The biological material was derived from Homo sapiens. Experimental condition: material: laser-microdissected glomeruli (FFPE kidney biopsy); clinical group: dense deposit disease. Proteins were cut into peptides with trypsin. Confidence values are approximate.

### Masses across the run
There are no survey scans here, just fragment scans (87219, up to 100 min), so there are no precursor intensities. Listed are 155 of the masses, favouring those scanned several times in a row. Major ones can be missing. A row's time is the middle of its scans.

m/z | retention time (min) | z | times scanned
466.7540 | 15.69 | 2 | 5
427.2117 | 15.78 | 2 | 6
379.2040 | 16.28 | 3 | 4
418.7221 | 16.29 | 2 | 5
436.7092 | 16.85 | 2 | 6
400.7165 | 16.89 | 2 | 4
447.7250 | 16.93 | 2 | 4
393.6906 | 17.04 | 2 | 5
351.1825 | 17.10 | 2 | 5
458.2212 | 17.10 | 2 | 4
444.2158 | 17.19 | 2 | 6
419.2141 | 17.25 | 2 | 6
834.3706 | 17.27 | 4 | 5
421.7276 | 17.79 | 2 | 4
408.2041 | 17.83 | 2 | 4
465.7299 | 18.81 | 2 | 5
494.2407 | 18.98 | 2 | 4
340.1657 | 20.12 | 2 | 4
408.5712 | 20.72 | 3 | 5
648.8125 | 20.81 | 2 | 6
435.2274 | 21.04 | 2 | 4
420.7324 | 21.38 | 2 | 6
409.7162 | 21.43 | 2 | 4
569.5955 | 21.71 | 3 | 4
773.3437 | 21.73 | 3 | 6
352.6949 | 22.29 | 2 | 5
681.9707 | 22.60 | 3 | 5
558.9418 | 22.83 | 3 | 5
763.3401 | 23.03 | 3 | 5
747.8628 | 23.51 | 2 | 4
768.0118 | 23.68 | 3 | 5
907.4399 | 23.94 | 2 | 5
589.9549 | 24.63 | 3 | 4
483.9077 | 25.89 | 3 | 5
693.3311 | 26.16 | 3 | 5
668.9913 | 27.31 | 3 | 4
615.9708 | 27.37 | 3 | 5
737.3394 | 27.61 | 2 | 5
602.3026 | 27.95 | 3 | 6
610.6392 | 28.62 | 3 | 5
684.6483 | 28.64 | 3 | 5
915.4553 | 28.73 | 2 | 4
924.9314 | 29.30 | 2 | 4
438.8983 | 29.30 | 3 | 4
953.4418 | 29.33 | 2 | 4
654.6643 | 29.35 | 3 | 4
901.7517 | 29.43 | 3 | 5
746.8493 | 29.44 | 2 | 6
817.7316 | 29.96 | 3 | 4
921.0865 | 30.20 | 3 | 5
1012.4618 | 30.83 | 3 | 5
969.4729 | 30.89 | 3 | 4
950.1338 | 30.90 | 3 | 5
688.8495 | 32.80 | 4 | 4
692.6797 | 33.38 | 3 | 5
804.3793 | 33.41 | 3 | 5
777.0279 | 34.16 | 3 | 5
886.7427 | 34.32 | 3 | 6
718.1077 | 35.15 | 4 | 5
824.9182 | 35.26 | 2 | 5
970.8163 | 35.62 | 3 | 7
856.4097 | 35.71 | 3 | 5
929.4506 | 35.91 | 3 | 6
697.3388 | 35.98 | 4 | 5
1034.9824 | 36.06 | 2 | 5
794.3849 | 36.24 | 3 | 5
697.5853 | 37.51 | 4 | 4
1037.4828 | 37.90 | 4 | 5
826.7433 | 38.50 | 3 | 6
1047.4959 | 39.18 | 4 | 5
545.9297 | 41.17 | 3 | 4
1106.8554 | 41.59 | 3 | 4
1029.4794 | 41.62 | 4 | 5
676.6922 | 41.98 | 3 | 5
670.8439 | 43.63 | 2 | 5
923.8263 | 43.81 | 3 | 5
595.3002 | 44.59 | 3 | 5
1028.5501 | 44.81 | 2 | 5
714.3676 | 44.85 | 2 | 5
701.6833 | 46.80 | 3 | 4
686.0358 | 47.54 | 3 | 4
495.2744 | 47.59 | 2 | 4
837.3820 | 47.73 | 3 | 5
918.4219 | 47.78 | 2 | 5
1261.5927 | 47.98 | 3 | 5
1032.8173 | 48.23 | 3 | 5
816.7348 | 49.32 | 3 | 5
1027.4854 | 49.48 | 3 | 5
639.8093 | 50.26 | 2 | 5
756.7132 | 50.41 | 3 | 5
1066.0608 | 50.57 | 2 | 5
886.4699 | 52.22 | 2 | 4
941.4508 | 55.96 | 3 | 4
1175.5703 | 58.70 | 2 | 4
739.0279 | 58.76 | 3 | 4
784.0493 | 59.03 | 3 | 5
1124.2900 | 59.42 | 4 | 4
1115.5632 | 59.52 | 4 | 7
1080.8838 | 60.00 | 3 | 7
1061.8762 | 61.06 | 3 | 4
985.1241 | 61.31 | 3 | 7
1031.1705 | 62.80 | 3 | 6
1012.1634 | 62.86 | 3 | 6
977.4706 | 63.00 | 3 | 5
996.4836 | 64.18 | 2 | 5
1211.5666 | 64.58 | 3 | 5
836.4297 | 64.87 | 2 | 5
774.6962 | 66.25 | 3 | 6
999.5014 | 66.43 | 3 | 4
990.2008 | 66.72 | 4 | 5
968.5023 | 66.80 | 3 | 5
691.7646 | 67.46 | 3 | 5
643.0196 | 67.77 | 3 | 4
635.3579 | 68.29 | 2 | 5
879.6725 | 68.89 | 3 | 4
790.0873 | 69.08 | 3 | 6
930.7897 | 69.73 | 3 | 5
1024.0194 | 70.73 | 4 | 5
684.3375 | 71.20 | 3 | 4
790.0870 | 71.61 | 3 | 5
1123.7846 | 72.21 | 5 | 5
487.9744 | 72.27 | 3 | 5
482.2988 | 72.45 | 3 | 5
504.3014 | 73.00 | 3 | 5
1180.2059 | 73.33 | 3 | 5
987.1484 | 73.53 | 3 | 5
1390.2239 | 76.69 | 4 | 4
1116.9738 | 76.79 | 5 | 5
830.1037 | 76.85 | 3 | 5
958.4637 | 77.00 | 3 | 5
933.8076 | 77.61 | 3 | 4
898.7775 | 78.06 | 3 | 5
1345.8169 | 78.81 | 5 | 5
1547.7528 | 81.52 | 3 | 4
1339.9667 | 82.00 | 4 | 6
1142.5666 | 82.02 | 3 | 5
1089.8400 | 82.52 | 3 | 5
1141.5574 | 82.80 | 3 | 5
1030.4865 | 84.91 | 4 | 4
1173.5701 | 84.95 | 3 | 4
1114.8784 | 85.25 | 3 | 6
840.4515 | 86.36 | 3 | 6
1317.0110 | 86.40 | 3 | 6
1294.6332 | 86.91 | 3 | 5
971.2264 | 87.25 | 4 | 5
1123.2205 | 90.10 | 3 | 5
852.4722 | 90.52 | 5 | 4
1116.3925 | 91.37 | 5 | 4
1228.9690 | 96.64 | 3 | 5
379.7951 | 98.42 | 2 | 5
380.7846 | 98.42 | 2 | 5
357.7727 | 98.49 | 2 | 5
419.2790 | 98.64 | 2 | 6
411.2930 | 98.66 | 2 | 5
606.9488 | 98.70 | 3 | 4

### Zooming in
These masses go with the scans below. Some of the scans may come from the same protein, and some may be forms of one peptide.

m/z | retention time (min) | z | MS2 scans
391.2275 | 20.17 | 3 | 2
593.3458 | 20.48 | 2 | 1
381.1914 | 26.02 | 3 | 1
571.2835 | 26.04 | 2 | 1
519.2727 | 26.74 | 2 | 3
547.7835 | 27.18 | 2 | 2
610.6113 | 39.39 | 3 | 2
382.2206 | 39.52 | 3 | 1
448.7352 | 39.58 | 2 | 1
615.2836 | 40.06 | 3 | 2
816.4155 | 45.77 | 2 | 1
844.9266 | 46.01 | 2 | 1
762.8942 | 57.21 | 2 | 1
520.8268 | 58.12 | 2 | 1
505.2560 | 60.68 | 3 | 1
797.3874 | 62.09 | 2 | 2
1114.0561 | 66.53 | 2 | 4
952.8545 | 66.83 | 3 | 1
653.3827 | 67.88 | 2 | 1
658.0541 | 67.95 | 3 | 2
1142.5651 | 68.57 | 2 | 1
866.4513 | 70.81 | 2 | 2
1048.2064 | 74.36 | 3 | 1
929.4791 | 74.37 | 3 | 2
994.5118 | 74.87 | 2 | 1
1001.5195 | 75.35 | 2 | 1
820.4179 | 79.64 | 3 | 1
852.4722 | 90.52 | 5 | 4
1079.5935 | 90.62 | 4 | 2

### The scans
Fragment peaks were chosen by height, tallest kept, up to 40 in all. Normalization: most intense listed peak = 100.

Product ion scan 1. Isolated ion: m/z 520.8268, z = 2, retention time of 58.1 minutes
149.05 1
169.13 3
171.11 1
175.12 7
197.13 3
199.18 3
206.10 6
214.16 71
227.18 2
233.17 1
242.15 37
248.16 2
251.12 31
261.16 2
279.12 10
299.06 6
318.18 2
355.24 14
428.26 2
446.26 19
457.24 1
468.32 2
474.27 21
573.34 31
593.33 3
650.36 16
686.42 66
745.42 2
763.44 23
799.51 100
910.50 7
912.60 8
Assignment: (cam)-ALILVGLER
Match confidence: high
Protein: Collagen alpha-3(VI) chain (COL6A3, P12111)
Fragment assignments: 799.51 y7, 214.16 a2, 686.42 y6, 242.15 b2, 573.34 y5, 474.27 y4, 355.24 b3, 912.60 y8, 175.12 y1, 199.18 int. LI-CO, 468.32 b4, 227.18 int. LI, 457.24 y4-NH3, 171.11 int. GL

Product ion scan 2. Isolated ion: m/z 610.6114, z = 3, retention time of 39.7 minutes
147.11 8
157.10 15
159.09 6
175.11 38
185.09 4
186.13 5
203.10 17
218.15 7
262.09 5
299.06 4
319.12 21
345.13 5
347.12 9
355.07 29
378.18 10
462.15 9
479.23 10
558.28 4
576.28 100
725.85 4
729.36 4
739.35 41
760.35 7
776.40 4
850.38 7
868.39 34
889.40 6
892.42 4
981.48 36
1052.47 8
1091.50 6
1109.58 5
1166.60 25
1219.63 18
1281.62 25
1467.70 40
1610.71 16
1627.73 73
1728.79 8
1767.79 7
Assignment: TTC(cam)WDGKLEYPTC(cam)AK
Match confidence: very high
Protein: Complement factor H (CFH, P08603) (or a close relative)
Fragment assignments: 576.28 y5, 1627.73 y13, 739.35 y6, 1467.70 y12, 175.11 a2, 981.48 y8, 868.39 y7, 1281.62 y11, 1166.60 y10, 319.12 int. C(cam)W-CO, 203.10 b2, 1610.71 y13-NH3, 378.18 y3, 479.23 y4, 462.15 int. C(cam)WD, 347.12 int. C(cam)W, 1728.79 y14, 147.11 y1, 850.38 y7-H2O, 218.15 y2, 159.09 immonium W, 186.13 int. GK, 262.09 int. TC(cam), 1109.58 y9, 345.13 b3-H2O, 185.09 b2-H2O, 558.28 y5-H2O

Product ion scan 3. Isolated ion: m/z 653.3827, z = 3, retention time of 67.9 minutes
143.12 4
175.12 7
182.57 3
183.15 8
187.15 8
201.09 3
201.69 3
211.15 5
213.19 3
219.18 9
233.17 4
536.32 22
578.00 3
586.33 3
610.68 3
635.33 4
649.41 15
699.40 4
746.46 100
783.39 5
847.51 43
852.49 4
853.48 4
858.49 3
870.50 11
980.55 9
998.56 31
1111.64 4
Assignment: EAVLK(me)LSDAGITPLFLTR
Match confidence: very low
Protein: Collagen alpha-3(VI) chain (COL6A3, P12111), if the peptide is right
Fragment assignments: 746.46 y6, 847.51 y7, 998.56 b10, 536.32 y4, 649.41 y5, 870.50 b8, 980.55 b10-H2O, 183.15 int. PL-CO, 175.12 y1, 211.15 int. PL, 1111.64 b11, 852.49 b8-H2O, 853.48 b8-NH3, 201.09 b2

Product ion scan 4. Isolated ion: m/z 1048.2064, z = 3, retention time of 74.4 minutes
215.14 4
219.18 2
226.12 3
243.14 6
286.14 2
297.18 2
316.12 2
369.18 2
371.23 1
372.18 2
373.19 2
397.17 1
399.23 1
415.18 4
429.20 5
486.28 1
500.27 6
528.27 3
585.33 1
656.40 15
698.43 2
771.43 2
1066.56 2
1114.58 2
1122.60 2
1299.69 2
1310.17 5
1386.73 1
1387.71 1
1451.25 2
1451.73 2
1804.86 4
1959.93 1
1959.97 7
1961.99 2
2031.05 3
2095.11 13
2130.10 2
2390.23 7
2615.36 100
Assignment: IEEGVPQFLVLISSGK(me)SDDEVDDPAVELK
Match confidence: very low
Protein: Collagen alpha-3(VI) chain (COL6A3, P12111), if the peptide is right
Fragment assignments: 2615.36 y24, 656.40 y6, 2390.23 y22, 500.27 a5, 243.14 b2, 429.20 b4, 1804.86 y17, 415.18 int. EEGV, 215.14 a2, 226.12 int. PQ, 528.27 b5, 2031.05 y19, 373.19 int. PQF, 2130.10 y20, 286.14 int. EGV, 316.12 int. EEG, 771.43 y7, 372.18 b3, 698.43 int. PQFLVL, 1114.58 y10, 1299.69 y24-NH3²⁺, 486.28 int. PQFL, 371.23 y3-H2O

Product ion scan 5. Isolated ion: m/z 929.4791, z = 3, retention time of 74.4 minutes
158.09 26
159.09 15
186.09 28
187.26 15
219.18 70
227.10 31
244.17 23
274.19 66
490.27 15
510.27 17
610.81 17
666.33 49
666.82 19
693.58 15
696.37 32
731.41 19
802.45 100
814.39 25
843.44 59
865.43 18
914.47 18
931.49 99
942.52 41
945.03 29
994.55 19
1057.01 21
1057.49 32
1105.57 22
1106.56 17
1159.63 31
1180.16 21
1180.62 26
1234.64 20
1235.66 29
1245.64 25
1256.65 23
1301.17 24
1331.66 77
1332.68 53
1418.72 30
Assignment: no confident match

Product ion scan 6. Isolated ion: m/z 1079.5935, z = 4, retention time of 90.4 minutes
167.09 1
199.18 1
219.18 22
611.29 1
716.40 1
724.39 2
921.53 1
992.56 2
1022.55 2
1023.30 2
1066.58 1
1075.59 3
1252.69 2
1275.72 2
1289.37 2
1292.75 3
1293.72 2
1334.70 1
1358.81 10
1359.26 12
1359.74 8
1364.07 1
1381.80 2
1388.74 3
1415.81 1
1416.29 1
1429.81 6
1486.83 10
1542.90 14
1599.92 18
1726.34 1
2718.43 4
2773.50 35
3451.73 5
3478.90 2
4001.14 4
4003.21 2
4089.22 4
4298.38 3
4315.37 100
Assignment: LLSHC(cam)LLVTLAAHLPAEFTPAVH(cam)ASLDKFLASVSTVLTSK
Match confidence: very low
Competing matches: LLSHC(cam)LLVTLAAH(cam)LPAEFTPAVHASLDKFLASVSTVLTSK [very low]; LLSHC(cam)LLVTLAAHLPAE(cam)FTPAVHASLDKFLASVSTVLTSK [very low]; LLSHC(cam)LLVTLAAHLPAEFTPAVHASLDK(cam)FLASVSTVLTSK [very low]
Protein: Hemoglobin subunit alpha (HBA1, P69905) (or a close relative), if the peptide is right
Fragment assignments for the leading candidate: 4315.37 prec, 2773.50 y26, 1542.90 b14, 1429.81 b13, 4089.22 y38, 1292.75 b12, 3478.90 y33, 992.56 y10, 724.39 b6, 921.53 y9, 199.18 a2

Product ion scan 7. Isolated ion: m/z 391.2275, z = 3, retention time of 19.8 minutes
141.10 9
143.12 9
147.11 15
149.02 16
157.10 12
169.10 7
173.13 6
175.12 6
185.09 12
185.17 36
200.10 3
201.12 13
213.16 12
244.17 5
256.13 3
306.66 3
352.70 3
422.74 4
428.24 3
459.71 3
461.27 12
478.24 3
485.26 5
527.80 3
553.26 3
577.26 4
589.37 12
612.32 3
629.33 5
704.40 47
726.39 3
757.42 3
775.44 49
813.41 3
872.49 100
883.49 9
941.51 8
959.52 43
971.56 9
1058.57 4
Assignment: VLSPADKTNVK
Match confidence: very high
Protein: Hemoglobin subunit alpha (HBA1, P69905) (or a close relative)
Fragment assignments: 872.49 y8, 775.44 y7, 704.40 y6, 959.52 y9, 185.17 a2, 147.11 y1, 201.12 int. LS, 589.37 y5, 461.27 y4, 157.10 int. SP-CO, 185.09 int. SP, 213.16 b2, 141.10 int. PA-CO, 941.51 y9-H2O, 169.10 int. PA, 173.13 int. LS-CO, 256.13 int. SPA, 352.70 y6²⁺, 757.42 y7-H2O, 527.80 y10-H2O²⁺

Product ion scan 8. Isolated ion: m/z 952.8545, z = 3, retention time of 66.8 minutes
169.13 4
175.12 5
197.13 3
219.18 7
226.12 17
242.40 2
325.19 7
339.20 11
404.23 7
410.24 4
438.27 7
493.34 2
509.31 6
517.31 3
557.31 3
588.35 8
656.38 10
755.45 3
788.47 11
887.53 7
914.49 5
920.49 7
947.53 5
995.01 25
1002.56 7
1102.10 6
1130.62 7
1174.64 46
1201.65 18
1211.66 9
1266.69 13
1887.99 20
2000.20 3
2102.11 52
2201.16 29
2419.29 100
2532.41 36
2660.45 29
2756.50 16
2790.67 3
Assignment: VPQIAFVITGGK(me)SVEDAQDVSLALTQR
Match confidence: low
Competing matches: VPQIAFVITGGKSVE(me)DAQDVSLALTQR [very low]; VPQIAFVITGGKSVED(me)AQDVSLALTQR [very low]
Protein: Collagen alpha-3(VI) chain (COL6A3, P12111)
Fragment assignments for the leading candidate: 2419.29 y23, 2102.11 y20, 1174.64 y22²⁺, 2532.41 y24, 2201.16 y21, 2660.45 y25, 995.01 y19²⁺, 1887.99 y18, 1201.65 y11, 226.12 int. PQ, 1266.69 y24²⁺, 339.20 int. PQI, 788.47 y7, 656.38 b6, 588.35 y5, 325.19 b3, 887.53 y8, 1002.56 y9, 404.23 y3, 438.27 b4, 1130.62 y10, 509.31 b5, 175.12 y1, 169.13 a2, 197.13 b2, 755.45 b7, 517.31 y4, 557.31 y10-NH3²⁺

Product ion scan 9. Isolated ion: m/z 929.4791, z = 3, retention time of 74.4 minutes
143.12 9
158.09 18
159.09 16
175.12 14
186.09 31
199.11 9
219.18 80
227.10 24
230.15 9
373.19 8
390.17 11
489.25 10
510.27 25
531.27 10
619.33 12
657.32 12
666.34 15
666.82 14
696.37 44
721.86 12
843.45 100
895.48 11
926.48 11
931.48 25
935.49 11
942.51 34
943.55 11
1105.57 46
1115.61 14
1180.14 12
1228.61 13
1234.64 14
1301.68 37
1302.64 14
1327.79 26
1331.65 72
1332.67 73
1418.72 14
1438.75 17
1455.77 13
Assignment: no reliable match

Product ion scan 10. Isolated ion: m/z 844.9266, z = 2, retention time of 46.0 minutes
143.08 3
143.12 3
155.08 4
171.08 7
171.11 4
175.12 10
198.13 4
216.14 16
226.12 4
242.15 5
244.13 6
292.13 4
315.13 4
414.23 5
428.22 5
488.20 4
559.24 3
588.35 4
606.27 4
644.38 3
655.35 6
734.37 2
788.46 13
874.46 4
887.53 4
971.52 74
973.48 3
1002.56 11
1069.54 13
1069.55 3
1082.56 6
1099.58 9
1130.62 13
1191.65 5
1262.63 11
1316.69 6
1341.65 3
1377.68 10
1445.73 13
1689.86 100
Assignment: (cam)-SVEDAQDVSLALTQR
Match confidence: moderate
Protein: Collagen alpha-3(VI) chain (COL6A3, P12111), if the peptide is right
Fragment assignments: 216.14 a2, 1130.62 y10, 1445.73 y13, 788.46 y7, 1002.56 y9, 175.12 y1, 244.13 b2, 1316.69 y12, 226.12 b2-H2O, 887.53 y8, 588.35 y5, 315.13 int. DAQ, 488.20 b4, 559.24 b5

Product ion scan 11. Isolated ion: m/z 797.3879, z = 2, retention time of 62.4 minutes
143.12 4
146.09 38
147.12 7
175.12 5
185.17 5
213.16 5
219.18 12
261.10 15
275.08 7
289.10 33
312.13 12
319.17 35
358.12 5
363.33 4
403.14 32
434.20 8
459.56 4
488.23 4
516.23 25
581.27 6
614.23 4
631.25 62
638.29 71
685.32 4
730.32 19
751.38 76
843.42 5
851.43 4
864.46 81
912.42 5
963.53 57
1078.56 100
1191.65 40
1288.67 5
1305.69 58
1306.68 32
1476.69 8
Assignment: (cam)-AC(cam)NLDVILGFDGSR
Match confidence: high
Protein: Collagen alpha-3(VI) chain (COL6A3, P12111)
Fragment assignments: 1078.56 y10, 864.46 y8, 751.38 y7, 638.29 y6, 631.25 b5, 1305.69 y12, 963.53 y9, 1191.65 y11, 319.17 y3, 289.10 b2, 403.14 b3, 516.23 b4, 730.32 b6, 261.10 a2, 434.20 y4, 275.08 int. C(cam)N, 581.27 y5, 1288.67 y12-NH3, 843.42 b7, 213.16 int. VI, 185.17 int. VI-CO, 175.12 y1, 614.23 b5-NH3, 488.23 a4

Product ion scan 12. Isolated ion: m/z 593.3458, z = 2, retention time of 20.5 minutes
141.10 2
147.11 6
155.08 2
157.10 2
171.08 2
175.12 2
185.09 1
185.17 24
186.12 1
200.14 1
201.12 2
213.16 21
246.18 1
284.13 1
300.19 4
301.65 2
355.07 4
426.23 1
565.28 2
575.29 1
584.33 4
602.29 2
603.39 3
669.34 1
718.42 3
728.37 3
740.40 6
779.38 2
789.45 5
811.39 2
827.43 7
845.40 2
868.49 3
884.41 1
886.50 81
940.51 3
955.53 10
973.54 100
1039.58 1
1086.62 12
Compared with scan 7, this peptide measures about 14.02 Da heavier. Recurring here: scan 7's b2 and y1. Moved by the same mass: that scan's y5 to 603.39, y6 to 718.42, y7 to 789.45, y8 to 886.50, y9 to 973.54.
Assignment: VLSPADK(me)TNVK
Match confidence: high
Protein: Hemoglobin subunit alpha (HBA1, P69905) (or a close relative)
Fragment assignments: 973.54 y9, 886.50 y8, 185.17 a2, 213.16 b2, 1086.62 y10, 955.53 y9-H2O, 147.11 y1, 789.45 y7, 300.19 b3, 603.39 y5, 940.51 b9, 868.49 y8-H2O, 718.42 y6, 201.12 int. LS, 157.10 int. SP-CO, 426.23 int. PADK(me), 246.18 y2, 284.13 int. PAD, 1039.58 b10, 185.09 int. SP

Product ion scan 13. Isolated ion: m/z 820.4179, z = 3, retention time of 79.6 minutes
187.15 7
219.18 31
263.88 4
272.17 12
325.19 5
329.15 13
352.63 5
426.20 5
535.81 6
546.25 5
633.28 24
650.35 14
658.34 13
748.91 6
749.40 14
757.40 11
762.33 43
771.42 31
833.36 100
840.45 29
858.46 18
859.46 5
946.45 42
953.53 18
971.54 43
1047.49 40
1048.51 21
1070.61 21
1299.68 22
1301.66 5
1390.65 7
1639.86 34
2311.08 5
Assignment: (cam)-MRDVVLSIVNDLTIAESNC(cam)PR
Match confidence: low
Protein: Collagen alpha-3(VI) chain (COL6A3, P12111), if the peptide is right
Fragment assignments: 833.36 y7, 971.54 b8, 762.33 y6, 946.45 y8, 1047.49 y9, 771.42 b6, 840.45 b7-H2O, 633.28 y5, 1299.68 b11, 1070.61 b9, 953.53 b8-H2O, 858.46 b7, 650.35 b11²⁺, 658.34 b5, 329.15 int. VND, 272.17 y2, 757.40 b13²⁺, 748.91 b13-NH3²⁺, 535.81 b9²⁺, 546.25 y4

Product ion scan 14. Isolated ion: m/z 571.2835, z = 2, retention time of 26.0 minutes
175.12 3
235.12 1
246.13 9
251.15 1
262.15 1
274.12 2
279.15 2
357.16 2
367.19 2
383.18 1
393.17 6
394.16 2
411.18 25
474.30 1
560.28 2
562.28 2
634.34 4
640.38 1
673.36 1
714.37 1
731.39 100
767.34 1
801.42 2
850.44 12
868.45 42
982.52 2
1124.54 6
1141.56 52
Assignment: C(cam)LHPC(cam)VISR
Match confidence: very high
Protein: Complement factor H (CFH, P08603) (or a close relative)
Fragment assignments: 731.39 y6, 1141.56 prec, 868.45 y7, 411.18 b3, 850.44 y7-H2O, 246.13 a2, 393.17 b3-H2O, 634.34 y5, 175.12 y1, 274.12 b2, 562.28 prec-H2O²⁺, 357.16 int. PC(cam)V, 251.15 int. LH, 474.30 y4, 767.34 b6, 262.15 y2, 235.12 int. HP, 383.18 a3

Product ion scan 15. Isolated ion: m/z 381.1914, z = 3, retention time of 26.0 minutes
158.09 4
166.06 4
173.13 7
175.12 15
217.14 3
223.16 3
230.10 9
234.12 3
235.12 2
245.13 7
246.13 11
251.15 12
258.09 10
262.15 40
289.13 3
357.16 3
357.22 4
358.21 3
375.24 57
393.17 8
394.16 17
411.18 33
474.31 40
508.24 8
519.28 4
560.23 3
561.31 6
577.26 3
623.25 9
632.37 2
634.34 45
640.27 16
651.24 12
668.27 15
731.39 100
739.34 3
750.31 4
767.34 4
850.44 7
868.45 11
Same neutral mass as scan 14, at another charge and at about the same time. Recurring here: that scan's b3, b6, y1, y2, y4, y5, y6 and y7.
Assignment: C(cam)LHPC(cam)VISR
Match confidence: very high
Protein: Complement factor H (CFH, P08603) (or a close relative)
Fragment assignments: 731.39 y6, 375.24 y3, 634.34 y5, 474.31 y4, 262.15 y2, 411.18 b3, 640.27 a5, 668.27 b5, 175.12 y1, 251.15 int. LH, 246.13 a2, 868.45 y7, 258.09 int. PC(cam), 230.10 int. PC(cam)-CO, 393.17 b3-H2O, 508.24 b4, 245.13 y2-NH3, 850.44 y7-H2O, 767.34 b6, 158.09 y1-NH3, 357.22 y3-H2O, 357.16 int. PC(cam)V, 223.16 int. LH-CO, 739.34 a6, 358.21 y3-NH3, 235.12 int. HP

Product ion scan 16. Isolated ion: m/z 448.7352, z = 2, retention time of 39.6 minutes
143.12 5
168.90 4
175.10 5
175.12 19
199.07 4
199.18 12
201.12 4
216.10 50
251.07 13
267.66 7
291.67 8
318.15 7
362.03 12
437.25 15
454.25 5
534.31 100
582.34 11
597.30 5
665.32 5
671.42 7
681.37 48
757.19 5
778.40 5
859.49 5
Assignment: TNFPYVR
Match confidence: very high
Protein: Collagen alpha-3(VI) chain (COL6A3, P12111)
Fragment assignments: 534.31 y4, 216.10 b2, 681.37 y5, 175.12 y1, 437.25 y3, 267.66 y4²⁺, 199.07 b2-NH3

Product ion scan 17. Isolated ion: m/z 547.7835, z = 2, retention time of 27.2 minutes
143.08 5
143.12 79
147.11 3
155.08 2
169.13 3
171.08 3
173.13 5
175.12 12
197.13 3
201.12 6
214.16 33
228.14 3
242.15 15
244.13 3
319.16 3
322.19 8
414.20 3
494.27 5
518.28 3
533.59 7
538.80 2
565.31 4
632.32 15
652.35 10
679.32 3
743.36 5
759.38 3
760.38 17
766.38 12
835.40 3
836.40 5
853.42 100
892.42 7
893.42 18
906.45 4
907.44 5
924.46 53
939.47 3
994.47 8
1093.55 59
Assignment: (cam)-IASNSATAFR
Match confidence: moderate
Protein: Collagen alpha-3(VI) chain (COL6A3, P12111), if the peptide is right
Fragment assignments: 853.42 y8, 143.12 a1, 924.46 y9, 214.16 a2, 242.15 b2, 175.12 y1, 766.38 y7, 652.35 y6, 322.19 y2, 836.40 y8-NH3, 494.27 y4, 565.31 y5, 906.45 y9-H2O, 244.13 int. ATA, 835.40 y8-H2O

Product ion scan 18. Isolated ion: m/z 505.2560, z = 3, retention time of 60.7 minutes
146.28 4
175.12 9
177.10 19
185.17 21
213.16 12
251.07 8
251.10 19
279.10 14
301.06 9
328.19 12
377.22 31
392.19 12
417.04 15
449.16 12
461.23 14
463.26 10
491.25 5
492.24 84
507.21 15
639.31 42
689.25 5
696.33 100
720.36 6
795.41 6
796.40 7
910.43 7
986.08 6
Assignment: LVDYLDVGFDTTR
Match confidence: very high
Protein: Collagen alpha-3(VI) chain (COL6A3, P12111)
Fragment assignments: 696.33 y6, 492.24 y4, 639.31 y5, 377.22 y3, 185.17 a2, 251.10 int. DY-CO, 507.21 int. DYLD, 279.10 int. DY, 213.16 b2, 328.19 b3, 392.19 int. DYL, 463.26 a4, 175.12 y1, 910.43 y8, 795.41 y7, 491.25 b4

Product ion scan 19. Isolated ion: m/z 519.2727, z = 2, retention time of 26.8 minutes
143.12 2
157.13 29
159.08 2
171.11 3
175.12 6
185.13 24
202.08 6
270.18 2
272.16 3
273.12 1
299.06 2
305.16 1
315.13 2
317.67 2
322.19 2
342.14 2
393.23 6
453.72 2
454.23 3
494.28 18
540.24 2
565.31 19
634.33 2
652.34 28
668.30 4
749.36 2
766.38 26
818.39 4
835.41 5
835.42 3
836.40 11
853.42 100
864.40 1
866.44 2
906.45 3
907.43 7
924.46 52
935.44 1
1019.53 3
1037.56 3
Assignment: IASNSATAFR
Match confidence: very high
Protein: Collagen alpha-3(VI) chain (COL6A3, P12111)
Fragment assignments: 853.42 y8, 924.46 y9, 157.13 a2, 652.34 y6, 766.38 y7, 185.13 b2, 565.31 y5, 494.28 y4, 836.40 y8-NH3, 907.43 y9-NH3, 202.08 int. SN, 175.12 y1, 393.23 y3, 835.41 y8-H2O, 272.16 b3, 906.45 y9-H2O, 749.36 y7-NH3, 634.33 y6-H2O, 322.19 y2, 453.72 y9-H2O²⁺, 159.08 int. AS, 317.67 y6-H2O²⁺, 305.16 y2-NH3, 273.12 int. ASN

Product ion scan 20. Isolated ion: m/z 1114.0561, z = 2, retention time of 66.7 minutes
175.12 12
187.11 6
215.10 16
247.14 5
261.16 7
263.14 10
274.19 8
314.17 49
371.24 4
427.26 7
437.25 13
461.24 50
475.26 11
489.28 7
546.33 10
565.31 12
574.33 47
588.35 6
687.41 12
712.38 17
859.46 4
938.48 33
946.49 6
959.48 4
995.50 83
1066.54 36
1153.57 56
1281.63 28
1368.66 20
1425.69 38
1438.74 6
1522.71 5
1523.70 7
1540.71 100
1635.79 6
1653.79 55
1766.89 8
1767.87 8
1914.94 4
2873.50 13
Assignment: DVVFLIDGSQSAGPEFQYVR
Match confidence: very high
Protein: Collagen alpha-3(VI) chain (COL6A3, P12111)
Fragment assignments: 1540.71 y14, 995.50 y8, 1153.57 y10, 1653.79 y15, 461.24 b4, 314.17 b3, 574.33 b5, 1425.69 y13, 1066.54 y9, 938.48 y7, 1281.63 y11, 1368.66 y12, 712.38 y5, 215.10 b2, 437.25 y3, 175.12 y1, 687.41 b6, 565.31 y4, 546.33 a5, 263.14 int. YV, 1766.89 y16, 274.19 y2, 489.28 int. FLID, 261.16 int. FL, 1523.70 y14-NH3, 187.11 a2, 946.49 b9, 1635.79 y15-H2O, 247.14 int. VF, 859.46 b8

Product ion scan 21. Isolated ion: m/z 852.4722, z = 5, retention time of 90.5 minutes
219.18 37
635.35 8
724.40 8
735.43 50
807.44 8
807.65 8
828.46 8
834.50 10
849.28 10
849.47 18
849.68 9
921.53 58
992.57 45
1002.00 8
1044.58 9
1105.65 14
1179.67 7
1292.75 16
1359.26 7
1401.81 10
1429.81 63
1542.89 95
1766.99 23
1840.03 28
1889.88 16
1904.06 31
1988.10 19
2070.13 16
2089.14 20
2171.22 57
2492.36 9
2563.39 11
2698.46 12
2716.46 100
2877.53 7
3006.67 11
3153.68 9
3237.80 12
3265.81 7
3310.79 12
Assignment: LLSHC(cam)LLVTLAAHLPAEFTPAVHASLDKFLASVSTVLTSK
Match confidence: high
Protein: Hemoglobin subunit alpha (HBA1, P69905) (or a close relative)
Fragment assignments: 2716.46 y26, 1542.89 b14, 1429.81 b13, 921.53 y9, 2171.22 y21, 735.43 y7, 992.57 y10, 1904.06 y18, 1840.03 b17, 1766.99 y17, 2070.13 b19-H2O, 1292.75 b12, 1105.65 y11, 2698.46 y26-H2O, 2563.39 b24, 834.50 y8, 1401.81 a13, 1044.58 b19²⁺, 2492.36 b23, 3153.68 b29, 635.35 y18³⁺

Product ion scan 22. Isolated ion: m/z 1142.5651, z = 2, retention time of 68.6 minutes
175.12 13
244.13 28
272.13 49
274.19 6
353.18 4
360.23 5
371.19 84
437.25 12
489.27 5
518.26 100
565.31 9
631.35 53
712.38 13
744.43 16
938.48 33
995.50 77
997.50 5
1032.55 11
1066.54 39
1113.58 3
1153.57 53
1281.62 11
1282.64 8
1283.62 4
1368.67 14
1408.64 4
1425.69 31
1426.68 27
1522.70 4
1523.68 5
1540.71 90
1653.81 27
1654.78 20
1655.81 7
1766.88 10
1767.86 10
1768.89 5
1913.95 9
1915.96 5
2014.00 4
Relative to scan 20, this peptide measures about 57.02 Da heavier. The peaks in common include that scan's y9, y10, y11, y12, y13, y14, y15 and y16. Moved by the same mass: that scan's b2 to 272.13, b3 to 371.19, b4 to 518.26, b5 to 631.35, b6 to 744.43.
Assignment: (cam)-DVVFLIDGSQSAGPEFQYVR
Match confidence: moderate
Protein: Collagen alpha-3(VI) chain (COL6A3, P12111), if the peptide is right
Fragment assignments: 518.26 b4, 1540.71 y14, 371.19 b3, 995.50 y8, 1153.57 y10, 631.35 b5, 272.13 b2, 1066.54 y9, 938.48 y7, 1425.69 y13, 244.13 a2, 1653.81 y15, 744.43 b6, 1368.67 y12, 175.12 y1, 712.38 y5, 437.25 y3, 1281.62 y11, 1766.88 y16, 565.31 y4, 1913.95 y17, 274.19 y2, 360.23 int. VFL, 1523.68 y14-NH3, 489.27 int. FLID, 353.18 b3-H2O, 1408.64 y13-NH3, 1522.70 y14-H2O

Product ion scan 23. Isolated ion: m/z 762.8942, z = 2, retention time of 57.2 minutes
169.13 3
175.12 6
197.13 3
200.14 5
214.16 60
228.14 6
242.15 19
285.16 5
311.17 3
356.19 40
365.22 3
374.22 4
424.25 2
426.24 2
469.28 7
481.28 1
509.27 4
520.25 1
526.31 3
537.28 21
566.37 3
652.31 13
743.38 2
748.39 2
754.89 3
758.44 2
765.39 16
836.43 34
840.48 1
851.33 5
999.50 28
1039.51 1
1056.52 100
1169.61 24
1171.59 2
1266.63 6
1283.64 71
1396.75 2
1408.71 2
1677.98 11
Assignment: (cam)-ALNLGYALDYAQR
Match confidence: low
Protein: Collagen alpha-3(VI) chain (COL6A3, P12111), if the peptide is right
Fragment assignments: 1056.52 y9, 1283.64 y11, 214.16 a2, 356.19 b3, 836.43 y7, 999.50 y8, 1169.61 y10, 537.28 y4, 242.15 b2, 765.39 y6, 652.31 y5, 469.28 b4, 1266.63 y11-NH3, 175.12 y1, 228.14 int. LN, 200.14 int. LN-CO, 285.16 int. NLG, 509.27 b5-NH3, 374.22 y3, 526.31 b5, 743.38 b7-NH3, 520.25 y4-NH3

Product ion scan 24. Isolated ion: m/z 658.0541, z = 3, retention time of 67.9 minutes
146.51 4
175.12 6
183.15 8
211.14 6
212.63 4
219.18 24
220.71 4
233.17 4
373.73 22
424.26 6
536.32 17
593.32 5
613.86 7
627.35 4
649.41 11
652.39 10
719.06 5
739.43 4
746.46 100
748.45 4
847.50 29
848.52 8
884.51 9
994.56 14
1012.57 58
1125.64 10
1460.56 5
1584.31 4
Assignment: E(me)AVLK(me)LSDAGITPLFLTR
Match confidence: very low
Competing matches: EAVLK(me)LSD(me)AGITPLFLTR [very low]
Protein: Collagen alpha-3(VI) chain (COL6A3, P12111), if the peptide is right
Fragment assignments for the leading candidate: 746.46 y6, 1012.57 b10, 847.50 y7, 373.73 y6²⁺, 536.32 y4, 994.56 b10-H2O, 649.41 y5, 1125.64 b11, 652.39 prec-NH3³⁺, 884.51 b8, 183.15 int. PL-CO, 613.86 b12²⁺, 175.12 y1, 424.26 y7²⁺, 211.14 int. PL

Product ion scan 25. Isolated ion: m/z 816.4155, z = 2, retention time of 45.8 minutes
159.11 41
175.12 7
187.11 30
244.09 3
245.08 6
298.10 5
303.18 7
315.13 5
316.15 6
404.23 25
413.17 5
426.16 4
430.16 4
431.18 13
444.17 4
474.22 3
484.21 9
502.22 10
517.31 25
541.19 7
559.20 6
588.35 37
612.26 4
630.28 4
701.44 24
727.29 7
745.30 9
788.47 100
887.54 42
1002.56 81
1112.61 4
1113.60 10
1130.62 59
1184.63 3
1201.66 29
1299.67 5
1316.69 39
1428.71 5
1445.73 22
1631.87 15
Assignment: SVEDAQDVSLALTQR
Match confidence: very high
Protein: Collagen alpha-3(VI) chain (COL6A3, P12111)
Fragment assignments: 788.47 y7, 1002.56 y9, 1130.62 y10, 887.54 y8, 159.11 a2, 1316.69 y12, 588.35 y5, 187.11 b2, 1201.66 y11, 517.31 y4, 404.23 y3, 701.44 y6, 1445.73 y13, 431.18 b4, 502.22 b5, 1113.60 y10-NH3, 484.21 b5-H2O, 745.30 b7, 303.18 y2, 727.29 b7-H2O, 175.12 y1, 316.15 b3, 245.08 int. ED, 1428.71 y13-NH3, 315.13 int. DAQ, 413.17 b4-H2O, 1299.67 y12-NH3, 630.28 b6, 612.26 b6-H2O, 1112.61 y10-H2O, 444.17 int. EDAQ, 430.16 int. DAQD, 474.22 a5, 1184.63 y11-NH3, 244.09 int. QD

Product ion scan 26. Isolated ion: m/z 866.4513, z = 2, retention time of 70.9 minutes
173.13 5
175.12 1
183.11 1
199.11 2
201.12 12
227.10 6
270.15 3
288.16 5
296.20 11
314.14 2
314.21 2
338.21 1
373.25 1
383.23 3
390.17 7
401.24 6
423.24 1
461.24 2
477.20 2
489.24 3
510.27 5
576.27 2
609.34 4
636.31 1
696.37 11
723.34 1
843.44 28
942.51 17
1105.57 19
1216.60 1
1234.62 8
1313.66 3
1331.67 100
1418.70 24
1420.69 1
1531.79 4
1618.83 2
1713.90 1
Assignment: ISLSPEYVFSVSTFR
Match confidence: very high
Protein: Collagen alpha-3(VI) chain (COL6A3, P12111)
Fragment assignments: 1331.67 y11, 843.44 y7, 1418.70 y12, 1105.57 y9, 942.51 y8, 201.12 b2, 696.37 y6, 296.20 b3-H2O, 1234.62 y10, 390.17 int. PEY, 227.10 int. PE, 401.24 b4, 510.27 y4, 173.13 a2, 288.16 int. SLS, 1531.79 y13, 609.34 y5, 1313.66 y11-H2O, 383.23 b4-H2O, 489.24 int. PEYV, 270.15 int. SLS-H2O, 199.11 int. PE-CO, 314.14 int. SPE, 314.21 b3, 477.20 int. SPEY, 1618.83 y14, 175.12 y1, 183.11 b2-H2O, 373.25 a4, 423.24 y3, 636.31 int. PEYVF, 1216.60 y10-H2O, 723.34 int. PEYVFS

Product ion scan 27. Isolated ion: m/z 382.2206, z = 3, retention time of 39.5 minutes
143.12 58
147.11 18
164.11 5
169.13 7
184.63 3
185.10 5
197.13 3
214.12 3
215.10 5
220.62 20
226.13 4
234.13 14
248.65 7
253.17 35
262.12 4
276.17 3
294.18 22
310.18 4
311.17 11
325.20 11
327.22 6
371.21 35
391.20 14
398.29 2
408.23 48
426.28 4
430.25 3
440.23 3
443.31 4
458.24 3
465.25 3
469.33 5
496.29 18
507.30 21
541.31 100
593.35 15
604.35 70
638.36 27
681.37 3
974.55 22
Assignment: (cam)-LRVDPVNFK
Match confidence: high
Protein: Hemoglobin subunit alpha (HBA1, P69905) (or a close relative)
Fragment assignments: 541.31 b4, 604.35 y5, 143.12 a1, 408.23 y3, 371.21 int. RVD, 638.36 b5, 294.18 y2, 974.55 y8, 507.30 y4, 147.11 y1, 234.13 int. NF-CO, 391.20 y3-NH3, 311.17 b5-NH3²⁺, 169.13 int. PV-CO, 327.22 b2, 164.11 b2²⁺, 215.10 int. VD, 426.28 b3, 262.12 int. NF, 214.12 int. VN, 458.24 int. PVNF, 197.13 int. PV, 276.17 y2-H2O, 398.29 a3

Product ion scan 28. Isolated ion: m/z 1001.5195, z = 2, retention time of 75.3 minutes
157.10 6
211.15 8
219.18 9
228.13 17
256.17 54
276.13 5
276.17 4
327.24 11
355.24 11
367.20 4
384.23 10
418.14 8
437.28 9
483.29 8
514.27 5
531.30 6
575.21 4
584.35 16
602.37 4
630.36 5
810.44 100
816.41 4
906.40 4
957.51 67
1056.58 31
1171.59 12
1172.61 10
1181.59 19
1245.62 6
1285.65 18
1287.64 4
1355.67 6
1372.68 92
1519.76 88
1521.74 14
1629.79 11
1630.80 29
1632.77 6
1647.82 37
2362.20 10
Assignment: unknown

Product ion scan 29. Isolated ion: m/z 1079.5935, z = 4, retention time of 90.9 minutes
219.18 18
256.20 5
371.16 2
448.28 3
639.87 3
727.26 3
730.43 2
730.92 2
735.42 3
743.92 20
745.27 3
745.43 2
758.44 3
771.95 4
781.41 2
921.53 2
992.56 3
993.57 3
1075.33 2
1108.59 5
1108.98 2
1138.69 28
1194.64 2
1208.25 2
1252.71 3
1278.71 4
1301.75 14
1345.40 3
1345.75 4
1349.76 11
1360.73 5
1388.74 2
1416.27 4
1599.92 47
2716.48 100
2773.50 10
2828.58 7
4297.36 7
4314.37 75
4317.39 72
Assignment: (cam)-LLSHC(cam)LLVTLAAHLPAEFTPAVHASLDKFLASVSTVLTSK
Match confidence: very low
Competing matches: LLSH(cam)C(cam)LLVTLAAHLPAEFTPAVHASLDKFLASVSTVLTSK [very low]
Protein: Hemoglobin subunit alpha (HBA1, P69905) (or a close relative), if the peptide is right
Fragment assignments for the leading candidate: 2716.48 y26, 1599.92 b14, 743.92 b13²⁺, 1349.76 b12, 256.20 a2, 1108.59 b30³⁺, 1278.71 b11, 993.57 b8, 735.42 y7, 992.56 y10, 639.87 b11²⁺, 448.28 y4, 1252.71 y12, 781.41 b6, 921.53 y9, 1075.33 prec-NH3⁴⁺

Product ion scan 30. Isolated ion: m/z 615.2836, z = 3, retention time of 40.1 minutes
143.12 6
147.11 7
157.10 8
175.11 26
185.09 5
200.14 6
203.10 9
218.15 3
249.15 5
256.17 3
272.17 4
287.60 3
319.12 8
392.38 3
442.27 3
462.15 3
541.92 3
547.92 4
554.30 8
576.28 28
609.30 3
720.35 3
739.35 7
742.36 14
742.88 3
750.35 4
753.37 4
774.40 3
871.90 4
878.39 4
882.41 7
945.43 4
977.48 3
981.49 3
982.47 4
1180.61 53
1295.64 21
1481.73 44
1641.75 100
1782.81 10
Against scan 2, this peptide measures about 14.02 Da heavier. Shared peaks include scan 2's b2, y1, y2, y5 and y6. Shifted by that mass: scan 2's y7 to 882.41, y10 to 1180.61, y11 to 1295.64, y12 to 1481.73, y13 to 1641.75.
Assignment: TTC(cam)WDGKLE(me)YPTC(cam)AK
Match confidence: moderate
Competing matches: TTC(cam)WDGK(me)LEYPTC(cam)AK [very low]
Protein: Complement factor H (CFH, P08603) (or a close relative)
Fragment assignments for the leading candidate: 1641.75 y13, 1180.61 y10, 1481.73 y12, 576.28 y5, 175.11 a2, 1295.64 y11, 203.10 b2, 882.41 y7, 739.35 y6, 147.11 y1, 200.14 y2-H2O, 185.09 b2-H2O, 871.90 y14²⁺, 945.43 b8-NH3, 547.92 y13³⁺, 977.48 y8-H2O, 218.15 y2, 462.15 int. C(cam)WD, 442.27 int. GKLE(me)

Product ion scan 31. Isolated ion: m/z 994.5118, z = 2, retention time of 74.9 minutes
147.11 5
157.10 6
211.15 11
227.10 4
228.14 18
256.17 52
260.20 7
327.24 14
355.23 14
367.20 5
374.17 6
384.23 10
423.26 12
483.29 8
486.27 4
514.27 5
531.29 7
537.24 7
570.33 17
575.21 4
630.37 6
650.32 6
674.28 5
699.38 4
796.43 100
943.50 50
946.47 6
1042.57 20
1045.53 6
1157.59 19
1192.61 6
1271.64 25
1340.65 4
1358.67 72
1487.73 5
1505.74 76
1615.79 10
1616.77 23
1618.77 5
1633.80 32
Assignment: VGVVQFSNDVFPEFYLK
Match confidence: very high
Protein: Collagen alpha-3(VI) chain (COL6A3, P12111)
Fragment assignments: 796.43 y6, 1505.74 y12, 1358.67 y11, 256.17 b3, 943.50 y7, 1633.80 y13, 1271.64 y10, 1616.77 y13-NH3, 1042.57 y8, 1157.59 y9, 228.14 int. VQ, 570.33 y4, 327.24 a4, 355.23 b4, 423.26 y3, 384.23 int. GVVQ, 1615.79 y13-H2O, 483.29 b5, 537.24 int. PEFY, 260.20 y2, 946.47 b9, 630.37 b6, 374.17 int. FPE, 157.10 b2, 650.32 int. PEFYL, 1045.53 b10, 1192.61 b11, 147.11 y1, 1487.73 y12-H2O, 1340.65 y11-H2O, 227.10 int. PE, 699.38 y5

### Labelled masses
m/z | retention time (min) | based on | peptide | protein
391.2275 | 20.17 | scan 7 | VLSPADKTNVK | HBA1 (or a close relative)
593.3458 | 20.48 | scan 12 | VLSPADK(me)TNVK | HBA1 (or a close relative)
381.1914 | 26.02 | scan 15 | C(cam)LHPC(cam)VISR | CFH (or a close relative)
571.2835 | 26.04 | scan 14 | C(cam)LHPC(cam)VISR | CFH (or a close relative)
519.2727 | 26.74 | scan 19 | IASNSATAFR | COL6A3
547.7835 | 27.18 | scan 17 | (cam)-IASNSATAFR (uncertain) | COL6A3, if the peptide is right
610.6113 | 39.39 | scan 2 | TTC(cam)WDGKLEYPTC(cam)AK | CFH (or a close relative)
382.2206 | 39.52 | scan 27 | (cam)-LRVDPVNFK | HBA1 (or a close relative)
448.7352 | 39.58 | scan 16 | TNFPYVR | COL6A3
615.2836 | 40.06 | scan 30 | TTC(cam)WDGKLE(me)YPTC(cam)AK (site uncertain) | CFH (or a close relative)
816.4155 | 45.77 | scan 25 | SVEDAQDVSLALTQR | COL6A3
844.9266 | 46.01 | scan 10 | (cam)-SVEDAQDVSLALTQR (uncertain) | COL6A3, if the peptide is right
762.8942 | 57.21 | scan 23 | (cam)-ALNLGYALDYAQR (uncertain) | COL6A3, if the peptide is right
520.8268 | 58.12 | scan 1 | (cam)-ALILVGLER | COL6A3
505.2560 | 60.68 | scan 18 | LVDYLDVGFDTTR | COL6A3
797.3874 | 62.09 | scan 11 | (cam)-AC(cam)NLDVILGFDGSR | COL6A3
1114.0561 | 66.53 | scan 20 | DVVFLIDGSQSAGPEFQYVR | COL6A3
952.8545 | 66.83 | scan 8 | VPQIAFVITGGK(me)SVEDAQDVSLALTQR (site uncertain) | COL6A3
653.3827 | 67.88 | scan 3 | EAVLK(me)LSDAGITPLFLTR (only a guess) | COL6A3, if the peptide is right
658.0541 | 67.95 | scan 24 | E(me)AVLK(me)LSDAGITPLFLTR (only a guess) | COL6A3, if the peptide is right
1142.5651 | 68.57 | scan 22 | (cam)-DVVFLIDGSQSAGPEFQYVR (uncertain) | COL6A3, if the peptide is right
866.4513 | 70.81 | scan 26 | ISLSPEYVFSVSTFR | COL6A3
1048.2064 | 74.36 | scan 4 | IEEGVPQFLVLISSGK(me)SDDEVDDPAVELK (only a guess) | COL6A3, if the peptide is right
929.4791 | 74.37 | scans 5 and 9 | unknown | -
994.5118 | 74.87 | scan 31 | VGVVQFSNDVFPEFYLK | COL6A3
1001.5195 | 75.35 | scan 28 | unknown | -
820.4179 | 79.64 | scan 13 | (cam)-MRDVVLSIVNDLTIAESNC(cam)PR (uncertain) | COL6A3, if the peptide is right
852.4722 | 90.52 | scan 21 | LLSHC(cam)LLVTLAAHLPAEFTPAVHASLDKFLASVSTVLTSK | HBA1 (or a close relative)
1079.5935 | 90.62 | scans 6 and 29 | (cam)-LLSHC(cam)LLVTLAAHLPAEFTPAVHASLDKFLASVSTVLTSK (only a guess) | HBA1 (or a close relative), if the peptide is right

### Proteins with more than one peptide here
- Scans 1, 8, 11, 16, 18, 19, 20, 25, 26 and 31: 10 peptides of Collagen alpha-3(VI) chain (COL6A3, P12111). These scans cover residues 653-659, 1233-1252, 1258-1270, 1381-1395, 1475-1491, 1743-1769, 1789-1798, 1834-1847 and 1976-1984 of its 3177 residues. Scans 3, 4, 10, 13, 17, 22, 23 and 24 may belong here too.
- Scans 2, 14, 15 and 30: 2 peptides of Complement factor H (CFH, P08603). These scans cover residues 1163-1171 and 1216-1230 of its 1231 residues. Each could also come from a close relative.
- Scans 7, 12, 21 and 27: 3 peptides of Hemoglobin subunit alpha (HBA1, P69905). These scans cover residues 2-12 and 92-140 of its 142 residues. 1 of the peptides could also come from a close relative. Scans 6 and 29 may belong here too.